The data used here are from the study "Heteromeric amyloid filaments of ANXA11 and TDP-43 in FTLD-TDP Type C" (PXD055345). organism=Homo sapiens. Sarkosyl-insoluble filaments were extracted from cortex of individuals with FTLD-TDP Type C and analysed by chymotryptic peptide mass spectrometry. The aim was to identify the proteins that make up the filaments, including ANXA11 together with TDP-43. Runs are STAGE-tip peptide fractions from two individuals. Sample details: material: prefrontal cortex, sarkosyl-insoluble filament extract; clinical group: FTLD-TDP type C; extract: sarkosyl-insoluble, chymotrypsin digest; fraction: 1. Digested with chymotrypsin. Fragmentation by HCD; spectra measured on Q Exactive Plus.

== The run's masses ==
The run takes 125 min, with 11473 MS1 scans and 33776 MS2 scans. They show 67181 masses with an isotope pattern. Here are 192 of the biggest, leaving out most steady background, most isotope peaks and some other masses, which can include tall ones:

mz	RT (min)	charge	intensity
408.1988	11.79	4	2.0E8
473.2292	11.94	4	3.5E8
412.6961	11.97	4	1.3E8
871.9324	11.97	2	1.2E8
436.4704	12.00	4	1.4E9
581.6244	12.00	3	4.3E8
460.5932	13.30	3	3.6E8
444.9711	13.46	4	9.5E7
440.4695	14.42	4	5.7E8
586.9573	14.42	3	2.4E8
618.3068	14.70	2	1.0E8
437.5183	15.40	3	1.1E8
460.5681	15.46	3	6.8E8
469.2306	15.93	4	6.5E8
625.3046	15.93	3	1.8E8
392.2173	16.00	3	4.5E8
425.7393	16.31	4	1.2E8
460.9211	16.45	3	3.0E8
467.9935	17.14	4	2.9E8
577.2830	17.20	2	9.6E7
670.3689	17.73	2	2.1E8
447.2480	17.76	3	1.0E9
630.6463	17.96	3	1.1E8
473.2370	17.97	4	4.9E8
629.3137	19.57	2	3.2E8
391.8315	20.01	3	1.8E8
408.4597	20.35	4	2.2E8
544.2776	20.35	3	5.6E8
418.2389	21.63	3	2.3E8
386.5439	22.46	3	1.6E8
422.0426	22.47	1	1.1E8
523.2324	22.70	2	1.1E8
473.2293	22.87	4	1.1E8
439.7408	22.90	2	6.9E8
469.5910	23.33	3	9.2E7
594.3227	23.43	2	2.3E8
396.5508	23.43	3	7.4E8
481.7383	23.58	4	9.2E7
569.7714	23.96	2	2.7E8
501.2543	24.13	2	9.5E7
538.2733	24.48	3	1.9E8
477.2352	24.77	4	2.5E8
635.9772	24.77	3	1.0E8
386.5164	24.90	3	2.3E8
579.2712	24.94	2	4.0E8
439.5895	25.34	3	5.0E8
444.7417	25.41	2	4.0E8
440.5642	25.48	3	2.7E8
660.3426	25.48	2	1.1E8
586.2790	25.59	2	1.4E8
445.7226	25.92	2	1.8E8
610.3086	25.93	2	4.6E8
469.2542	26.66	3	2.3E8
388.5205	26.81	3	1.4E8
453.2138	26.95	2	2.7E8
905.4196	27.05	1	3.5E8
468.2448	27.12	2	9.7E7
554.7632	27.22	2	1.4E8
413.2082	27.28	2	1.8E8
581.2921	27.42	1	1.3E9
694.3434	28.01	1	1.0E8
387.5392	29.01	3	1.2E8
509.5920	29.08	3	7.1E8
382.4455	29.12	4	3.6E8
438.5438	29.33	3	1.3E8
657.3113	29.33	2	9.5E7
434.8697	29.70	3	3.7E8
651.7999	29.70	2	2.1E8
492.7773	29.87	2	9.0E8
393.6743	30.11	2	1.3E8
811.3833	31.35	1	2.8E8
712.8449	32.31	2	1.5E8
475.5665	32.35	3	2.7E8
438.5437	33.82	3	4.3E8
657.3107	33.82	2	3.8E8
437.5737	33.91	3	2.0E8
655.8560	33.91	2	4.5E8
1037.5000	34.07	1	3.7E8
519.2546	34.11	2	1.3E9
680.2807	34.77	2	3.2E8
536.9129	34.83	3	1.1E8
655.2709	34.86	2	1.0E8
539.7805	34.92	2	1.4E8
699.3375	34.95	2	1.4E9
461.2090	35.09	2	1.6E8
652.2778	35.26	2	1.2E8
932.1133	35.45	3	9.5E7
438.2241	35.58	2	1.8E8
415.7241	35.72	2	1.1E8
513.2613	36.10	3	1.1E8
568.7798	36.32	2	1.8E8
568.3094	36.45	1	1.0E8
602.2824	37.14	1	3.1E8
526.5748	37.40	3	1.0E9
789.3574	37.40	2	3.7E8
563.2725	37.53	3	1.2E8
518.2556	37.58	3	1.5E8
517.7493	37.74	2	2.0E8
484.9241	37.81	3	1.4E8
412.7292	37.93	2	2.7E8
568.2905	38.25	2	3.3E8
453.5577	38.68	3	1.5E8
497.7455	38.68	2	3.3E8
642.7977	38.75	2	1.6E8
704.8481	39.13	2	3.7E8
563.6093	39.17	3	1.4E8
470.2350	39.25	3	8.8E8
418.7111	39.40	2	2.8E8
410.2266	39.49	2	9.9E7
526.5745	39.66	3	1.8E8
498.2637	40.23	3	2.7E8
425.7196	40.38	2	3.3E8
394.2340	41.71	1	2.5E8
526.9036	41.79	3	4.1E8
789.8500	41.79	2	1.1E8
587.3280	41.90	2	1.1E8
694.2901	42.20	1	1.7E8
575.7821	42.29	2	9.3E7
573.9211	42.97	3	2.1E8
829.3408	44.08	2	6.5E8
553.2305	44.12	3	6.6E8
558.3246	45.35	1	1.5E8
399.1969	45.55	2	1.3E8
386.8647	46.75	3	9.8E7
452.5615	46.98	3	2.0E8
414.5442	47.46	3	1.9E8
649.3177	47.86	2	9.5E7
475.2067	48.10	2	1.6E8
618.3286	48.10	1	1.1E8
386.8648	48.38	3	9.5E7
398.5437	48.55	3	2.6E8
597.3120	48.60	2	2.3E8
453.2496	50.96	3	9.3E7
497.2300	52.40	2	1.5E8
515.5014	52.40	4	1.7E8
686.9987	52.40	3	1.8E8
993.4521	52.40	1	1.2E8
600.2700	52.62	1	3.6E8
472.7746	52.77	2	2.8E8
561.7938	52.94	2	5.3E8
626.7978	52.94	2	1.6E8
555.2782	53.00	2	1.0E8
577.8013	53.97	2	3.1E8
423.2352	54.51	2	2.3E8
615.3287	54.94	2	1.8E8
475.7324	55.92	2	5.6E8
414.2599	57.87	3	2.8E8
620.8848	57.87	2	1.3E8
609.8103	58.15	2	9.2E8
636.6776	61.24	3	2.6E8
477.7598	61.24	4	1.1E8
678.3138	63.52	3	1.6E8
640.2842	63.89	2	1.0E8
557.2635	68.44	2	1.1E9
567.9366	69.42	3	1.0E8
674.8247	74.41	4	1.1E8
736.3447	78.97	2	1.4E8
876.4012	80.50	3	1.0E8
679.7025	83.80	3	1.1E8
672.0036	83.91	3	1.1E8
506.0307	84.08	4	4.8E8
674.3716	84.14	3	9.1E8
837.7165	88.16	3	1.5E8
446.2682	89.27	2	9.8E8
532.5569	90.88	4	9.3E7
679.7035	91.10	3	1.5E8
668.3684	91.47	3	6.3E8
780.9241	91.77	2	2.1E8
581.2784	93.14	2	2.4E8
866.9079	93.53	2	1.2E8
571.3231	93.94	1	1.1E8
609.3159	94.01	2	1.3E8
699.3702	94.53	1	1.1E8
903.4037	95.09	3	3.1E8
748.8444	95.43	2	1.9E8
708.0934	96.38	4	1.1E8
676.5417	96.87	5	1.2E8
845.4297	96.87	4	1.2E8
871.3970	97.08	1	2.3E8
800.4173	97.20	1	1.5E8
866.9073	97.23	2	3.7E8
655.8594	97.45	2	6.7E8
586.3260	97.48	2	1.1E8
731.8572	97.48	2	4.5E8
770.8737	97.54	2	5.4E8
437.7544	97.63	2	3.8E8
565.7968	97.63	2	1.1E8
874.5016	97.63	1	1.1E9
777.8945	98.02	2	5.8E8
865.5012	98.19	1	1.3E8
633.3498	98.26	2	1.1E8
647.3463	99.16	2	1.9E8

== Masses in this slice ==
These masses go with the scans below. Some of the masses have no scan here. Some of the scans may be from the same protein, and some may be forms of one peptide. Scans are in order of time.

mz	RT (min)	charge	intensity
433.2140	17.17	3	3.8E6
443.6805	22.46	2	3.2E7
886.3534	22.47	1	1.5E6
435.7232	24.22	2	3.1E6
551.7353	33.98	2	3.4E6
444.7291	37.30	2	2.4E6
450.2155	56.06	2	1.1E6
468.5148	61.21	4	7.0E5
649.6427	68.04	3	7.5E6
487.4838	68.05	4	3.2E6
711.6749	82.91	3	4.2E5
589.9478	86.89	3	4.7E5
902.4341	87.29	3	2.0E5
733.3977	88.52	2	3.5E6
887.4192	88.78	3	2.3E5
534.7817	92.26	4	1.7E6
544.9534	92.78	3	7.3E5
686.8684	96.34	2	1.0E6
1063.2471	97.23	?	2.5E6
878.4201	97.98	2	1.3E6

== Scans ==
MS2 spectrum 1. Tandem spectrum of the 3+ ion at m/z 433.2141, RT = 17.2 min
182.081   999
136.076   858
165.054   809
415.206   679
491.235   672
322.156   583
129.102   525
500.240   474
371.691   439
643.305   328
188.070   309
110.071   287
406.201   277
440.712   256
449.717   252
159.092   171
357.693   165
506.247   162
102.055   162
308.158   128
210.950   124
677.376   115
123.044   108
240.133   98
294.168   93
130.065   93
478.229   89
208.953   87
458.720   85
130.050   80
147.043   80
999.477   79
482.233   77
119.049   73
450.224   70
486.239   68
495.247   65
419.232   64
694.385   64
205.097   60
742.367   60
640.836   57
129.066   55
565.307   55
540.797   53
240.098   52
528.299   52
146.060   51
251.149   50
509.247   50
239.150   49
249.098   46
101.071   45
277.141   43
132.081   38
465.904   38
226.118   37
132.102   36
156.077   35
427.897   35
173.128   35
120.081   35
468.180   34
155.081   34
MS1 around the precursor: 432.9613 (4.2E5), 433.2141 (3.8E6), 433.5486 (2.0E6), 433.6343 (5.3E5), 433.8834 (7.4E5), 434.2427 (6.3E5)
Marked peaks: 182.081 (y1 +Y), 294.168 (b2 +RH), 506.247 (b4 +PD), 643.305 (b5 +H), 322.156 (b5++), 742.367 (b6 +V), 371.691 (b6++), 415.206 (b7++ +S), 458.720 (b8++ +S), 509.247 (b9++ +T), 277.141 (b2-NH3), 406.201 (b7-H2O++), 449.717 (b8-H2O++), 999.477 (b9-H2O), 500.240 (b9-H2O++), 110.071 (imm. H), 136.076 (imm. Y)
Sequence: RHPDHVSSTVY
ID confidence: 99%
From: Phospholipase D1 (PLD1, Q13393)

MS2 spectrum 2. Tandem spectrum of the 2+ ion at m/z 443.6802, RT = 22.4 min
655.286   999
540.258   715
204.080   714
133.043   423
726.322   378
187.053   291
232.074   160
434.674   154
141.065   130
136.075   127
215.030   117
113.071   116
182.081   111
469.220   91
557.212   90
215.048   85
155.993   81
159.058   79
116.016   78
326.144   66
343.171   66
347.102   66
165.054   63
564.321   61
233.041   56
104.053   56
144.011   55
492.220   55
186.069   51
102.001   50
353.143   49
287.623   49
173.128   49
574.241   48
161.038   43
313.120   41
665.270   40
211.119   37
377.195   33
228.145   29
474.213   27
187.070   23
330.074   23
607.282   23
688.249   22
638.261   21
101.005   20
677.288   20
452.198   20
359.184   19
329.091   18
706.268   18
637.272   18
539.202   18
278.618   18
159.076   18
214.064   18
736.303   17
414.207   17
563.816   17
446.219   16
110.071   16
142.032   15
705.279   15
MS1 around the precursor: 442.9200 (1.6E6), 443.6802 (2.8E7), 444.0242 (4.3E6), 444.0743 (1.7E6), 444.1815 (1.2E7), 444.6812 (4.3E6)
Marked peaks: 182.081 (y1 +Y), 313.120 (y2 +M), 469.220 (y3 +R), 540.258 (y4 +A), 655.286 (y5 +D), 726.322 (y6 +A), 232.074 (b2 +C(cam)A), 347.102 (b3 +D), 574.241 (b5 +AR), 287.623 (b5++), 705.279 (b6 +M), 353.143 (b6++), 452.198 (y3-NH3), 637.272 (y5-H2O), 638.261 (y5-NH3), 214.064 (b2-H2O), 329.091 (b3-H2O), 557.212 (b5-NH3), 278.618 (b5-H2O++), 688.249 (b6-NH3), 133.043 (a1), 204.080 (a2), 677.288 (a6), 434.674 (precursor-H2O++), 159.076 (internal-AD-CO), 187.070 (internal-AD), 228.145 (internal-AR), 343.171 (internal-DAR), 359.184 (internal-ARM), 414.207 (internal-ADAR), 474.213 (internal-DARM), 104.053 (imm. M), 136.075 (imm. Y)
Sequence: C(cam)ADARMY
ID confidence: 99%
From: Myelin proteolipid protein (PLP1, P60201)

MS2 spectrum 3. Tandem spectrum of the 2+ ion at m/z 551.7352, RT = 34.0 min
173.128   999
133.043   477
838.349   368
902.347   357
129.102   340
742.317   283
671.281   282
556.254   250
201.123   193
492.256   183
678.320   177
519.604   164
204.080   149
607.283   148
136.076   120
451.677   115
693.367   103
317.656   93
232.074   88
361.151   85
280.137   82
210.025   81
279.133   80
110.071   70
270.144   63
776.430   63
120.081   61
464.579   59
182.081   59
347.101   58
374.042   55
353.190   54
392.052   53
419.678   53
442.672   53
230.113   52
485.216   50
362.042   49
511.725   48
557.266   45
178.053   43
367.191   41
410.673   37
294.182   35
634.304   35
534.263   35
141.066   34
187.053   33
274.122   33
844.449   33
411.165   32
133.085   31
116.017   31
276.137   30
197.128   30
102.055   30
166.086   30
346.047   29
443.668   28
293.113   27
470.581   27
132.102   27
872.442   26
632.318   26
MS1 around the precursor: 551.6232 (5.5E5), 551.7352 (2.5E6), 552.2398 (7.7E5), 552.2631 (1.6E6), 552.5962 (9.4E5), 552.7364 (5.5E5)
Marked peaks: 182.081 (y1 +Y), 485.216 (y3 +RM(ox)), 556.254 (y4 +A), 671.281 (y5 +D), 742.317 (y6 +A), 902.347 (y7 +C(cam)), 451.677 (y7++), 201.123 (b2 +SL), 361.151 (b3 +C(cam)), 492.256 (y4-CH4SO), 607.283 (y5-CH4SO), 678.320 (y6-CH4SO), 838.349 (y7-CH4SO), 419.678 (y7-CH4SO++), 442.672 (y7-H2O++), 173.128 (a2), 204.080 (internal-C(cam)A-CO), 232.074 (internal-C(cam)A), 274.122 (internal-LC(cam)), 347.101 (internal-C(cam)AD), 133.043 (imm. C(cam)), 136.076 (imm. Y)
Sequence: SLC(cam)ADARM(ox)Y
ID confidence: 99%
From: Myelin proteolipid protein (PLP1, P60201)

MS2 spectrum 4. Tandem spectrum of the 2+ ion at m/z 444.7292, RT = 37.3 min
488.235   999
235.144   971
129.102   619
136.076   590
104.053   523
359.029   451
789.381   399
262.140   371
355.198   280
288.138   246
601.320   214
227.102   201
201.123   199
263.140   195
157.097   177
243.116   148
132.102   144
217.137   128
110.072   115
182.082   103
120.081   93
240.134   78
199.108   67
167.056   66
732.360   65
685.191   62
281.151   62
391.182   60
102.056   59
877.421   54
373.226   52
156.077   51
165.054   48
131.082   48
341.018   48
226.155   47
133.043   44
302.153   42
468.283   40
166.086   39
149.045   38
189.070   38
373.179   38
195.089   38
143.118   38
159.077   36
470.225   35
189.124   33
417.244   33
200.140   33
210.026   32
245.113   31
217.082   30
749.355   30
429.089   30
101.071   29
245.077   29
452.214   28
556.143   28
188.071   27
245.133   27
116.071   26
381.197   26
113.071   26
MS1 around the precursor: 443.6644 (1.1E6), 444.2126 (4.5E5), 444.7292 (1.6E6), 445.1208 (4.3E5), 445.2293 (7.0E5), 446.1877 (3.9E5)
Marked peaks: 262.140 (y2 +KD), 391.182 (y3 +E), 488.235 (y4 +P), 601.320 (y5 +L), 732.360 (y6 +M), 789.381 (y7 +G), 157.097 (b2 +VG), 288.138 (b3 +M), 245.113 (y2-NH3), 470.225 (y4-H2O), 129.102 (a2), 189.070 (internal-GM), 199.108 (internal-PE-CO), 217.137 (internal-ML-CO), 227.102 (internal-PE), 245.133 (internal-ML), 302.153 (internal-GML), 355.198 (internal-PEK), 468.283 (internal-LPEK), 102.056 (imm. E), 104.053 (imm. M)
Sequence: VGMLPEKD
ID confidence: 99%
From: Destrin (DSTN, P60981)

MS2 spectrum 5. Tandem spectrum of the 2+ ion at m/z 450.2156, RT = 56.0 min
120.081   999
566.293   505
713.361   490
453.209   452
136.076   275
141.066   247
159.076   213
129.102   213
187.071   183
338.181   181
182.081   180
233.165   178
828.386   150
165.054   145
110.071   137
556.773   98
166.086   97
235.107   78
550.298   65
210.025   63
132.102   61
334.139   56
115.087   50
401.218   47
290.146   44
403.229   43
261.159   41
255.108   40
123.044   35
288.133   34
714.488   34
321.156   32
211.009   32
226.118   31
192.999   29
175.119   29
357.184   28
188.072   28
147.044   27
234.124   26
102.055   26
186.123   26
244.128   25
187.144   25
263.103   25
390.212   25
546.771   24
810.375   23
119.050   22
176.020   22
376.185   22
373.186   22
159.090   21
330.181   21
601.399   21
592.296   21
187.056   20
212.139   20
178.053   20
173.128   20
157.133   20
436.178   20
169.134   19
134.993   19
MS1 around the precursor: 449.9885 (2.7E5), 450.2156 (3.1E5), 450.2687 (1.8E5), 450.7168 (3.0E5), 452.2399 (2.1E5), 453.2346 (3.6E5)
Marked peaks: 182.081 (y1 +Y), 338.181 (y2 +R), 453.209 (y3 +D), 566.293 (y4 +I), 713.361 (y5 +F), 357.184 (y5++), 828.386 (y6 +D), 187.071 (b2 +AD), 334.139 (b3 +F), 321.156 (y2-NH3), 436.178 (y3-NH3), 810.375 (y6-H2O), 159.076 (a2), 233.165 (internal-FI-CO), 235.107 (internal-DF-CO), 261.159 (internal-FI), 263.103 (internal-DF), 376.185 (internal-DFI), 120.081 (imm. F), 136.076 (imm. Y)
Sequence: ADFIDRY
ID confidence: 98%
From: Phospholipase D1 (PLD1, Q13393)

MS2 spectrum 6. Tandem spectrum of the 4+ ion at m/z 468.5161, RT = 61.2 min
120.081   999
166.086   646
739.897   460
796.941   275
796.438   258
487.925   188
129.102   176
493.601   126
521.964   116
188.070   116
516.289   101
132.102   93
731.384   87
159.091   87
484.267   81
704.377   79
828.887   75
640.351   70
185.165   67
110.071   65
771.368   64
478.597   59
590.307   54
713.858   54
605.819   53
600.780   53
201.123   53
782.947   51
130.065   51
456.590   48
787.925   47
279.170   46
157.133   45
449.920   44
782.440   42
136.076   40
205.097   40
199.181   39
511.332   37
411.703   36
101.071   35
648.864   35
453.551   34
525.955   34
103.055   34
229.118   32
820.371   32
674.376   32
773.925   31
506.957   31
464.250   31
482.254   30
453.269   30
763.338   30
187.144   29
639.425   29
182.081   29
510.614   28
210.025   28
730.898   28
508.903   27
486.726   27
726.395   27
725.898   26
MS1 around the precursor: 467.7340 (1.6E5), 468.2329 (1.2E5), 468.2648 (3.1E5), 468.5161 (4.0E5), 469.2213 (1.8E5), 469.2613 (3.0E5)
Marked peaks: 166.086 (y1 +F), 279.170 (y2 +I), 511.332 (b5), 639.425 (b6 +K), 453.269 (b8++ +EH), 640.351 (b11++ +KMD), 704.377 (b12++ +Q), 739.897 (b13++ +A), 493.601 (b13+++), 796.438 (b14++ +I), 730.898 (b13-H2O++), 731.384 (b13-NH3++), 787.925 (b14-NH3++), 101.071 (imm. Q), 110.071 (imm. H), 120.081 (imm. F), 796.941 (b14++ isotope)
Sequence: AVRAIKEHKMDQAIIF with an M+1 precursor
ID confidence: 99%
From: ATP-dependent RNA helicase DDX1 (DDX1, Q92499)

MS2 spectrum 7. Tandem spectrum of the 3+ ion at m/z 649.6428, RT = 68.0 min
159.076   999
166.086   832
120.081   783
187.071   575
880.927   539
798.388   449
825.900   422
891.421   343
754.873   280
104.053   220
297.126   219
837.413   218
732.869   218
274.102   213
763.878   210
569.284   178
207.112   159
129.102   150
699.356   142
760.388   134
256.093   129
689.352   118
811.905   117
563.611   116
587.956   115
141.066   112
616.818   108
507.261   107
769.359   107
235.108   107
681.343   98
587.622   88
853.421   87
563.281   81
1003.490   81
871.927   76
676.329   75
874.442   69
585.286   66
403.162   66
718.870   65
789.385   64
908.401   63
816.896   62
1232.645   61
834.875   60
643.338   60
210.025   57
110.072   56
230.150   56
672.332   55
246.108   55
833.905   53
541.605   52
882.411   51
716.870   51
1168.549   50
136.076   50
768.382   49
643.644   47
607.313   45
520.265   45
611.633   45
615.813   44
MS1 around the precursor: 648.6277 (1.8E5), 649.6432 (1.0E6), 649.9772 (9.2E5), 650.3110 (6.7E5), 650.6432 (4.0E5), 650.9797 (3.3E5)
Marked peaks: 166.086 (y1 +F), 297.126 (y2 +M), 520.265 (y8++), 699.356 (y11++ +TKE), 763.878 (y12++ +E), 837.413 (y13++ +F), 880.927 (y14++ +S), 587.622 (y14+++), 187.071 (b2 +DA), 274.102 (b3 +S), 908.401 (b8), 769.359 (b13++), 825.900 (b14++ +L), 891.421 (b15++ +M), 754.873 (y12-H2O++), 871.927 (y14-H2O++), 256.093 (b3-H2O), 403.162 (b4-H2O), 816.896 (b14-H2O++), 882.411 (b15-H2O++), 159.076 (a2), 246.108 (a3), 643.644 (precursor-H2O+++), 207.112 (internal-SF-CO), 230.150 (internal-TK), 235.108 (internal-SF), 104.053 (imm. M), 120.081 (imm. F), 587.956 (y14+++ isotope)
Sequence: DASFETKESRKEELMF
ID confidence: 99%
From: Destrin (DSTN, P60981)

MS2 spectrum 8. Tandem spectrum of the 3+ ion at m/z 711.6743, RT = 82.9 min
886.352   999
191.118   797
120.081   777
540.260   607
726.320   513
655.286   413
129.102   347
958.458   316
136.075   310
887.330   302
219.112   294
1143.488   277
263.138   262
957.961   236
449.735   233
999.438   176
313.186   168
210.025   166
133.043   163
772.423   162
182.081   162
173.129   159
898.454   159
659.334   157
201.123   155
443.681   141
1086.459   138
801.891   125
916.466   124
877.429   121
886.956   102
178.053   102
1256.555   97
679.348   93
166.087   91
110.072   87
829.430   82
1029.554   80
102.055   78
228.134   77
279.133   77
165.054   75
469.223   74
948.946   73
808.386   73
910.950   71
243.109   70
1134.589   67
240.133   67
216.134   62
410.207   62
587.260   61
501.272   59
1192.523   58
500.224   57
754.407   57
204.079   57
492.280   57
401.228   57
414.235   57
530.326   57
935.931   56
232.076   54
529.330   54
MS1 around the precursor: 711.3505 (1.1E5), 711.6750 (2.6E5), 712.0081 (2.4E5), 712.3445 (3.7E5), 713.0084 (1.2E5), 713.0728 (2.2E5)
Relative to scan 2, this peptide measures about 1246.66 Da heavier. The peaks in common include that scan's y1, y3, y4, y5 and y6. Moved by the same mass, divided by the ion's charge: that scan's b5++ to 910.950 (b18++ here).
Marked peaks: 182.081 (y1 +Y), 469.223 (y3 +RM), 540.260 (y4 +A), 655.286 (y5 +D), 726.320 (y6 +A), 886.352 (y7 +C(cam)), 443.681 (y7++), 999.438 (y8 +L), 500.224 (y8++), 1086.459 (y9 +S), 1143.488 (y10 +G), 1256.555 (y11 +I), 957.961 (y18++), 219.112 (b2 +AF), 877.429 (b9), 1134.589 (b12 +IGS), 910.950 (b18++), 948.946 (y18-H2O++), 191.118 (a2), 173.129 (internal-SI-CO), 201.123 (internal-SI), 204.079 (internal-C(cam)A-CO), 216.134 (internal-SK), 232.076 (internal-C(cam)A), 313.186 (internal-PSK), 414.235 (internal-PSKT), 120.081 (imm. F), 133.043 (imm. C(cam)), 136.075 (imm. Y), 958.458 (y18++ isotope)
Sequence: AFPSKTSASIGSLC(cam)ADARMY
ID confidence: 99%
From: Myelin proteolipid protein (PLP1, P60201)

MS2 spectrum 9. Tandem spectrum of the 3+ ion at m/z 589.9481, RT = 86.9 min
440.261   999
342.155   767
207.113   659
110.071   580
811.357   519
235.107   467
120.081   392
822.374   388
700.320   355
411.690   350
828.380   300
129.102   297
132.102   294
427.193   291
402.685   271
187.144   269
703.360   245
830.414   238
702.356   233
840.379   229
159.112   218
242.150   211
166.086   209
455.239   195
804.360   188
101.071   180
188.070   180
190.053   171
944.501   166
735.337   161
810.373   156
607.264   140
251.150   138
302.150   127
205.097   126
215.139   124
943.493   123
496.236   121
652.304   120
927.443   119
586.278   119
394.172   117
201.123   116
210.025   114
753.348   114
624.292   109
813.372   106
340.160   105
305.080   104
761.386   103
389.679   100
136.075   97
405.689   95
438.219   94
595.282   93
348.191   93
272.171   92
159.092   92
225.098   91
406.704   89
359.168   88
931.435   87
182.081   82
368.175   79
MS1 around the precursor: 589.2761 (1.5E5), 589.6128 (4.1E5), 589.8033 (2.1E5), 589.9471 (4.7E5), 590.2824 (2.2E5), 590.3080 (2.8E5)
Marked peaks: 205.097 (y1 +W), 342.155 (y2 +H), 455.239 (y3 +L), 586.278 (y4 +M), 700.320 (y5 +N), 828.380 (y6 +Q), 927.443 (y7 +V), 340.160 (b3 +TTH), 427.193 (b4 +S), 595.282 (b6 +PA), 652.304 (b7 +G), 753.348 (b8 +T), 840.379 (b9 +S), 811.357 (y6-NH3), 735.337 (b8-H2O), 368.175 (b8-H2O++), 822.374 (b9-H2O), 411.690 (b9-H2O++), 496.236 (internal-NMLH), 101.071 (imm. Q), 110.071 (imm. H), 159.092 (imm. W)
Sequence: TTHSPAGTSVQNMLHW with an M+1 precursor
ID confidence: 99%
From: Lysosomal acid lipase/cholesteryl ester hydrolase (LIPA, P38571)

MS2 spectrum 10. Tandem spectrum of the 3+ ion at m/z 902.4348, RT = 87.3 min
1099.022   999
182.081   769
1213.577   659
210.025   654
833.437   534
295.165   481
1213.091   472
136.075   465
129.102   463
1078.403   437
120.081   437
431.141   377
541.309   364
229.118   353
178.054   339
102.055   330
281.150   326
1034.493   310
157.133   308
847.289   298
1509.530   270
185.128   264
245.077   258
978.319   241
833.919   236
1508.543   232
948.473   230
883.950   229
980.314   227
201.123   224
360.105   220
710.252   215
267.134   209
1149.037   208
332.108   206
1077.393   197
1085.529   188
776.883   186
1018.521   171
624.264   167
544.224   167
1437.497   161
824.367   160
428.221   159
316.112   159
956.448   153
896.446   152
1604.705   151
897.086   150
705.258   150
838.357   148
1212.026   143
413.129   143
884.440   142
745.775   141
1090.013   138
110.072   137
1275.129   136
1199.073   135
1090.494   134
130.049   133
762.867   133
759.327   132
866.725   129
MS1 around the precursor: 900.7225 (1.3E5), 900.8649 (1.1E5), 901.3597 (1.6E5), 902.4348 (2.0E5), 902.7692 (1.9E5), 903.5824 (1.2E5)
Marked peaks: 182.081 (y1 +Y), 281.150 (y2 +V), 762.867 (y13++), 428.221 (b4), 541.309 (b5 +L), 1018.521 (b10), 776.883 (b14++), 833.437 (b15++ +I), 883.950 (b16++ +T), 948.473 (b17++ +E), 1034.493 (b19++ +GD), 1099.022 (b20++ +E), 1213.091 (b22++ +VE), 1090.013 (b20-H2O++), 1090.494 (b20-NH3++), 896.446 (precursor-H2O+++), 431.141 (internal-EGDE), 102.055 (imm. E), 136.075 (imm. Y)
Sequence: GDVRLPPPADYNKEITEGDEVEVY
ID confidence: 99%
From: RNA-binding protein FXR2 (FXR2, P51116)

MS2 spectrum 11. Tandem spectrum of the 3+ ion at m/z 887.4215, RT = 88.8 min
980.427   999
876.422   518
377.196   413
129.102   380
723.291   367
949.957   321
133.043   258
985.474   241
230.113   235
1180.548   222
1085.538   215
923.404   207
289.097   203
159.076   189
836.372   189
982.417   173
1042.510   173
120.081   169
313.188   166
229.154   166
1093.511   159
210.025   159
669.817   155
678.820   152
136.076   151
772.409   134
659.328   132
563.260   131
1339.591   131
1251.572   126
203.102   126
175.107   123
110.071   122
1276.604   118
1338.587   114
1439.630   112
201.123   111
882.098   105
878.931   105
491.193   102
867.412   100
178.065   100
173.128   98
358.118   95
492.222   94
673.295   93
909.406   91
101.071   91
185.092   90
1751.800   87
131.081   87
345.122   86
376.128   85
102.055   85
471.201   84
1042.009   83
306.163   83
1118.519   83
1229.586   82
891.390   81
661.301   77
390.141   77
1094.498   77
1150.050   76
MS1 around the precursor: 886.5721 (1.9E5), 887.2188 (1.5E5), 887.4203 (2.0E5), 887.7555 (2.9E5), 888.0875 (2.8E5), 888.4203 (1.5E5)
Marked peaks: 306.163 (y2 +RM), 377.196 (y3 +A), 492.222 (y4 +D), 563.260 (y5 +A), 723.291 (y6 +C(cam)), 836.372 (y7 +L), 923.404 (y8 +S), 980.427 (y9 +G), 1180.548 (y11 +SI), 1251.572 (y12 +A), 669.817 (y13++ +S), 876.422 (y17++), 949.957 (y18++ +F), 985.474 (y19++ +A), 1042.009 (y20++ +I), 1085.538 (y21++ +S), 1229.586 (y23++ +C(cam)Q), 203.102 (b2 +TT), 491.193 (b4 +C(cam)Q), 909.406 (b8), 661.301 (y13-NH3++), 867.412 (y17-H2O++), 185.092 (b2-H2O), 345.122 (b3-H2O), 673.295 (b6-H2O), 891.390 (b8-H2O), 175.107 (a2), 131.081 (internal-SA-CO), 159.076 (internal-SA), 173.128 (internal-SI-CO), 201.123 (internal-SI), 289.097 (internal-C(cam)Q), 313.188 (internal-PSK), 358.118 (internal-C(cam)QS-H2O), 376.128 (internal-C(cam)QS), 390.141 (internal-TC(cam)Q), 101.071 (imm. Q), 120.081 (imm. F), 133.043 (imm. C(cam)), 1042.510 (y20++ isotope)
Sequence: TTC(cam)QSIAFPSKTSASIGSLC(cam)ADARM
ID confidence: 99%
From: Myelin proteolipid protein (PLP1, P60201)

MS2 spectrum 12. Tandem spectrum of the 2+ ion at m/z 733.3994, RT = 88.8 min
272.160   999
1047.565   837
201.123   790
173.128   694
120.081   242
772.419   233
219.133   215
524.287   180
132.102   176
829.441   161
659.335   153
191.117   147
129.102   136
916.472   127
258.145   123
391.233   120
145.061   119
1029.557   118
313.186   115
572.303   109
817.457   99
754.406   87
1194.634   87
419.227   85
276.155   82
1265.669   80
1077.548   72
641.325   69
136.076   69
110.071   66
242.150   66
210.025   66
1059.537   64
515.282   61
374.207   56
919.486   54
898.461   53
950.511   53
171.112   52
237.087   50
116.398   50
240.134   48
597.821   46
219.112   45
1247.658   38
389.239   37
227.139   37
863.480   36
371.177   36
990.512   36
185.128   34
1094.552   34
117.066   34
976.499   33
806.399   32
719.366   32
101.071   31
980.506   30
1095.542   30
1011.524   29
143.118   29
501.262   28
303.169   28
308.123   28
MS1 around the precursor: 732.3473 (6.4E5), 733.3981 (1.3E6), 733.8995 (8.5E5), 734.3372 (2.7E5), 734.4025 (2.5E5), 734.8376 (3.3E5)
Marked peaks: 132.102 (y1 +L), 219.133 (y2 +S), 276.155 (y3 +G), 389.239 (y4 +I), 863.480 (y9), 950.511 (y10 +S), 1047.565 (y11 +P), 524.287 (y11++), 1194.634 (y12 +F), 597.821 (y12++), 1265.669 (y13 +A), 201.123 (b2 +SI), 272.160 (b3 +A), 419.227 (b4 +F), 919.486 (b9), 1077.548 (b11 +AS), 1247.658 (b13 +IG), 258.145 (y3-H2O), 1029.557 (y11-H2O), 515.282 (y11-H2O++), 1059.537 (b11-H2O), 659.335 (b14-NH3++), 173.128 (a2), 391.233 (a4), 117.066 (internal-GS-CO), 143.118 (internal-IG-CO), 145.061 (internal-GS), 171.112 (internal-IG), 185.128 (internal-IA), 191.117 (internal-AF-CO), 219.112 (internal-AF), 313.186 (internal-PSK), 501.262 (internal-PSKTS), 572.303 (internal-PSKTSA), 120.081 (imm. F)
Sequence: SIAFPSKTSASIGSL
ID confidence: 99%
From: Myelin proteolipid protein (PLP1, P60201)

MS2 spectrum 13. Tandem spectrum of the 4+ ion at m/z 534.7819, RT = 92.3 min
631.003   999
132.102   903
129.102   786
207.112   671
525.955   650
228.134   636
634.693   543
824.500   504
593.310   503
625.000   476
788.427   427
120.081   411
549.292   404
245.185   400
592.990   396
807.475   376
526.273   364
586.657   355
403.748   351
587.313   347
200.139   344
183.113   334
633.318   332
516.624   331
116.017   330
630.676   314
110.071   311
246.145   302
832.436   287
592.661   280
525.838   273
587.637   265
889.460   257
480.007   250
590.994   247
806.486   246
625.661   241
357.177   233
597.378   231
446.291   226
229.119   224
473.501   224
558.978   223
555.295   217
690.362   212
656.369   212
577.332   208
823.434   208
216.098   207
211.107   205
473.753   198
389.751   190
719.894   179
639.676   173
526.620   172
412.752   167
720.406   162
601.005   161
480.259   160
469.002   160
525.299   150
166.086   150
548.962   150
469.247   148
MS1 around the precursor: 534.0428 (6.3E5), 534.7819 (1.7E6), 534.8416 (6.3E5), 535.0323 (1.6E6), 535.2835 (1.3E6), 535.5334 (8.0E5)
Marked peaks: no ion series assigned
Sequence: no confident match

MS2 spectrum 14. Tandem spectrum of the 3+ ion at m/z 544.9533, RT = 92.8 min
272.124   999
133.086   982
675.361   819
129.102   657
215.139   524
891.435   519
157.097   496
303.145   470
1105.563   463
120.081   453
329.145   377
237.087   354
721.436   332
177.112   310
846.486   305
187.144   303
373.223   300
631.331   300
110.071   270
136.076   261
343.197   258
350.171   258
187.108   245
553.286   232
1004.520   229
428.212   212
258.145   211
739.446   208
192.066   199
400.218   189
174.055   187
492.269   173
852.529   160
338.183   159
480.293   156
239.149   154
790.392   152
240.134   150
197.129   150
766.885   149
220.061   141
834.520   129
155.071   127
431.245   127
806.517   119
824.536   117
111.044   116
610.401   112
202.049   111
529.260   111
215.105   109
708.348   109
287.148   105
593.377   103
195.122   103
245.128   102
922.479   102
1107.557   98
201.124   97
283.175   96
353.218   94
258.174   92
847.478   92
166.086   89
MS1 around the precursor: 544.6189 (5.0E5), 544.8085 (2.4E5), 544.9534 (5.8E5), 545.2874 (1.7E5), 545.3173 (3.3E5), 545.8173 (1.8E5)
Marked peaks: 166.086 (y1 +F), 303.145 (y2 +H), 675.361 (y5 +PFK), 338.183 (y5++), 790.392 (y6 +D), 891.435 (y7 +T), 1004.520 (y8 +I), 1105.563 (y9 +T), 553.286 (y9++), 631.331 (y11++ +GV), 766.885 (y14++ +GDV), 157.097 (b2 +VG), 272.124 (b3 +D), 428.212 (b5 +VG), 129.102 (a2), 400.218 (a5), 187.144 (internal-TI-CO), 197.129 (internal-TI-H2O), 201.124 (internal-VT), 215.139 (internal-TI), 240.134 (internal-GVT-H2O), 245.128 (internal-PF), 258.145 (internal-GVT), 329.145 (internal-GDVG), 373.223 (internal-PFK), 110.071 (imm. H), 120.081 (imm. F)
Sequence: VGDVGVTITDPFKHF with an M+1 precursor
ID confidence: 99%
From: Destrin (DSTN, P60981)

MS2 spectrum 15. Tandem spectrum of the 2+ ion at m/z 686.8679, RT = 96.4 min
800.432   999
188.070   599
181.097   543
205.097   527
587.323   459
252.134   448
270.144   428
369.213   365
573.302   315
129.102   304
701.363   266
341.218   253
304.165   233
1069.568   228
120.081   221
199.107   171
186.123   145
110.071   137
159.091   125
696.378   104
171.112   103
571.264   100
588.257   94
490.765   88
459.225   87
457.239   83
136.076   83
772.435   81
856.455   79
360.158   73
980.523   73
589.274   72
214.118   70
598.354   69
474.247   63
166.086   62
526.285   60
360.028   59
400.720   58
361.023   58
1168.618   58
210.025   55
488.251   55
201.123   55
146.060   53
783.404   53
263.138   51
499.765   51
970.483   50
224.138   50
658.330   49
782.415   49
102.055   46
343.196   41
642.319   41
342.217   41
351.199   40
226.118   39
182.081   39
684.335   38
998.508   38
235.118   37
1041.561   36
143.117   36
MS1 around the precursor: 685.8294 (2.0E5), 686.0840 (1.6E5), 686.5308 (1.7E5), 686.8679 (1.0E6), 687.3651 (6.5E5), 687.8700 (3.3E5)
Marked peaks: 205.097 (y1 +W), 304.165 (y2 +V), 573.302 (y5 +PTA), 214.118 (b2 +NV), 457.239 (b4 +KD), 701.363 (b6 +ML), 800.432 (b7 +V), 400.720 (b7++), 499.765 (b9++ +PT), 1069.568 (b10 +A), 684.335 (b6-NH3), 782.415 (b7-H2O), 783.404 (b7-NH3), 980.523 (b9-H2O), 490.765 (b9-H2O++), 526.285 (b10-H2O++), 186.123 (a2), 772.435 (a7), 252.134 (internal-PTA-H2O), 270.144 (internal-PTA), 343.196 (internal-VKD), 360.158 (internal-DML), 369.213 (internal-VPTA), 459.225 (internal-DMLV), 488.251 (internal-KDML), 159.091 (imm. W)
Sequence: NVKDMLVPTAVW
ID confidence: 99%
From: Lysosomal acid lipase/cholesteryl ester hydrolase (LIPA, P38571)

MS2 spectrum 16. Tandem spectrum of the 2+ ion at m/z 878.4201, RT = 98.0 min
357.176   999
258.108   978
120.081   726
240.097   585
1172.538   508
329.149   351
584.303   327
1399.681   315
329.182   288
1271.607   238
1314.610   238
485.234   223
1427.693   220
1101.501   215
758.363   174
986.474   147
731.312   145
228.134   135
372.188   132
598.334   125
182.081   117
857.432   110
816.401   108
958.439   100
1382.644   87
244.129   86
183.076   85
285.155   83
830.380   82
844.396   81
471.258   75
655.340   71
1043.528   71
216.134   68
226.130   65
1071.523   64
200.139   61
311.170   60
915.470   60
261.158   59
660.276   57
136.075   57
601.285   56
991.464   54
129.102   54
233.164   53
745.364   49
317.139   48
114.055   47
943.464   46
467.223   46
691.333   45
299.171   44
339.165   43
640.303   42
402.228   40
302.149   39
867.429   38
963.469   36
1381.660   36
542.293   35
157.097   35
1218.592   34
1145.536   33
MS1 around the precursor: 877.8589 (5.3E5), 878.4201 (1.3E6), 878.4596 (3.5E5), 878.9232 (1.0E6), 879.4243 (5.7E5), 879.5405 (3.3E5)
Marked peaks: 182.081 (y1 +Y), 329.149 (y2 +F), 598.334 (y4 +RI), 758.363 (y5 +C(cam)), 857.432 (y6 +V), 986.474 (y7 +E), 1101.501 (y8 +D), 1172.538 (y9 +A), 1271.607 (y10 +V), 114.055 (b1 +(ac)-A), 258.108 (b3 +SG), 357.176 (b4 +V), 485.234 (b5 +Q), 584.303 (b6 +V), 655.340 (b7 +A), 1314.610 (b12), 1427.693 (b13 +I), 1381.660 (y11-H2O), 1382.644 (y11-NH3), 691.333 (y11-H2O++), 183.076 (b2-H2O), 240.097 (b3-H2O), 339.165 (b4-H2O), 467.223 (b5-H2O), 329.182 (a4), 129.102 (internal-GV-CO), 157.097 (internal-GV), 200.139 (internal-VQ-CO), 228.134 (internal-VQ), 233.164 (internal-IF-CO), 244.129 (internal-SGV), 261.158 (internal-IF), 285.155 (internal-GVQ), 299.171 (internal-QVA), 317.139 (internal-C(cam)R), 372.188 (internal-SGVQ), 120.081 (imm. F), 136.075 (imm. Y)
Sequence: (ac)-ASGVQVADEVC(cam)RIFY
ID confidence: 99%
From: Destrin (DSTN, P60981)

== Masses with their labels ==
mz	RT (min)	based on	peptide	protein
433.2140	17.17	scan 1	RHPDHVSSTVY	PLD1
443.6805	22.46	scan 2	C(cam)ADARMY	PLP1
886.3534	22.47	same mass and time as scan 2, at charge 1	C(cam)ADARMY	PLP1
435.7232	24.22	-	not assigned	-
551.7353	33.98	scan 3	SLC(cam)ADARM(ox)Y	PLP1
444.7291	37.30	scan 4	VGMLPEKD	DSTN
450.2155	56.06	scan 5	ADFIDRY	PLD1
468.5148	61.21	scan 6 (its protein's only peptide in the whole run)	AVRAIKEHKMDQAIIF with an M+1 precursor	DDX1 (rests on one peptide)
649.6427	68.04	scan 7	DASFETKESRKEELMF	DSTN
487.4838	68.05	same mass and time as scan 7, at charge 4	DASFETKESRKEELMF	DSTN
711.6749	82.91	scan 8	AFPSKTSASIGSLC(cam)ADARMY	PLP1
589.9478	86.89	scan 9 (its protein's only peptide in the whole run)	TTHSPAGTSVQNMLHW with an M+1 precursor	LIPA (rests on one peptide)
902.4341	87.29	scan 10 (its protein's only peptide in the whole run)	GDVRLPPPADYNKEITEGDEVEVY	FXR2 (rests on one peptide)
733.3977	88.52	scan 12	SIAFPSKTSASIGSL	PLP1
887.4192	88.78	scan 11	TTC(cam)QSIAFPSKTSASIGSLC(cam)ADARM	PLP1
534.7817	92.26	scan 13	not assigned	-
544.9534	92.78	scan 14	VGDVGVTITDPFKHF with an M+1 precursor	DSTN
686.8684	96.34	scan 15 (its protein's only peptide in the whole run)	NVKDMLVPTAVW	LIPA (rests on one peptide)
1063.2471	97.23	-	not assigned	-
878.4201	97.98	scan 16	(ac)-ASGVQVADEVC(cam)RIFY	DSTN

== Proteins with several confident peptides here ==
- Scans 1 and 5: 2 peptides of Phospholipase D1 (PLD1, Q13393). These scans cover residues 449-459 and 665-671 of its 1074 residues.
- Scans 2, 3, 8, 11 and 12: 5 peptides of Myelin proteolipid protein (PLP1, P60201). These scans cover residues 182-207 of its 277 residues.
- Scans 4, 7, 14 and 16: 4 peptides of Destrin (DSTN, P60981). These scans cover residues 2-16, 57-79 and 86-101 of its 165 residues.
- Scans 9 and 15: 2 peptides of Lysosomal acid lipase/cholesteryl ester hydrolase (LIPA, P38571). These scans cover residues 281-296 and 329-340 of its 399 residues.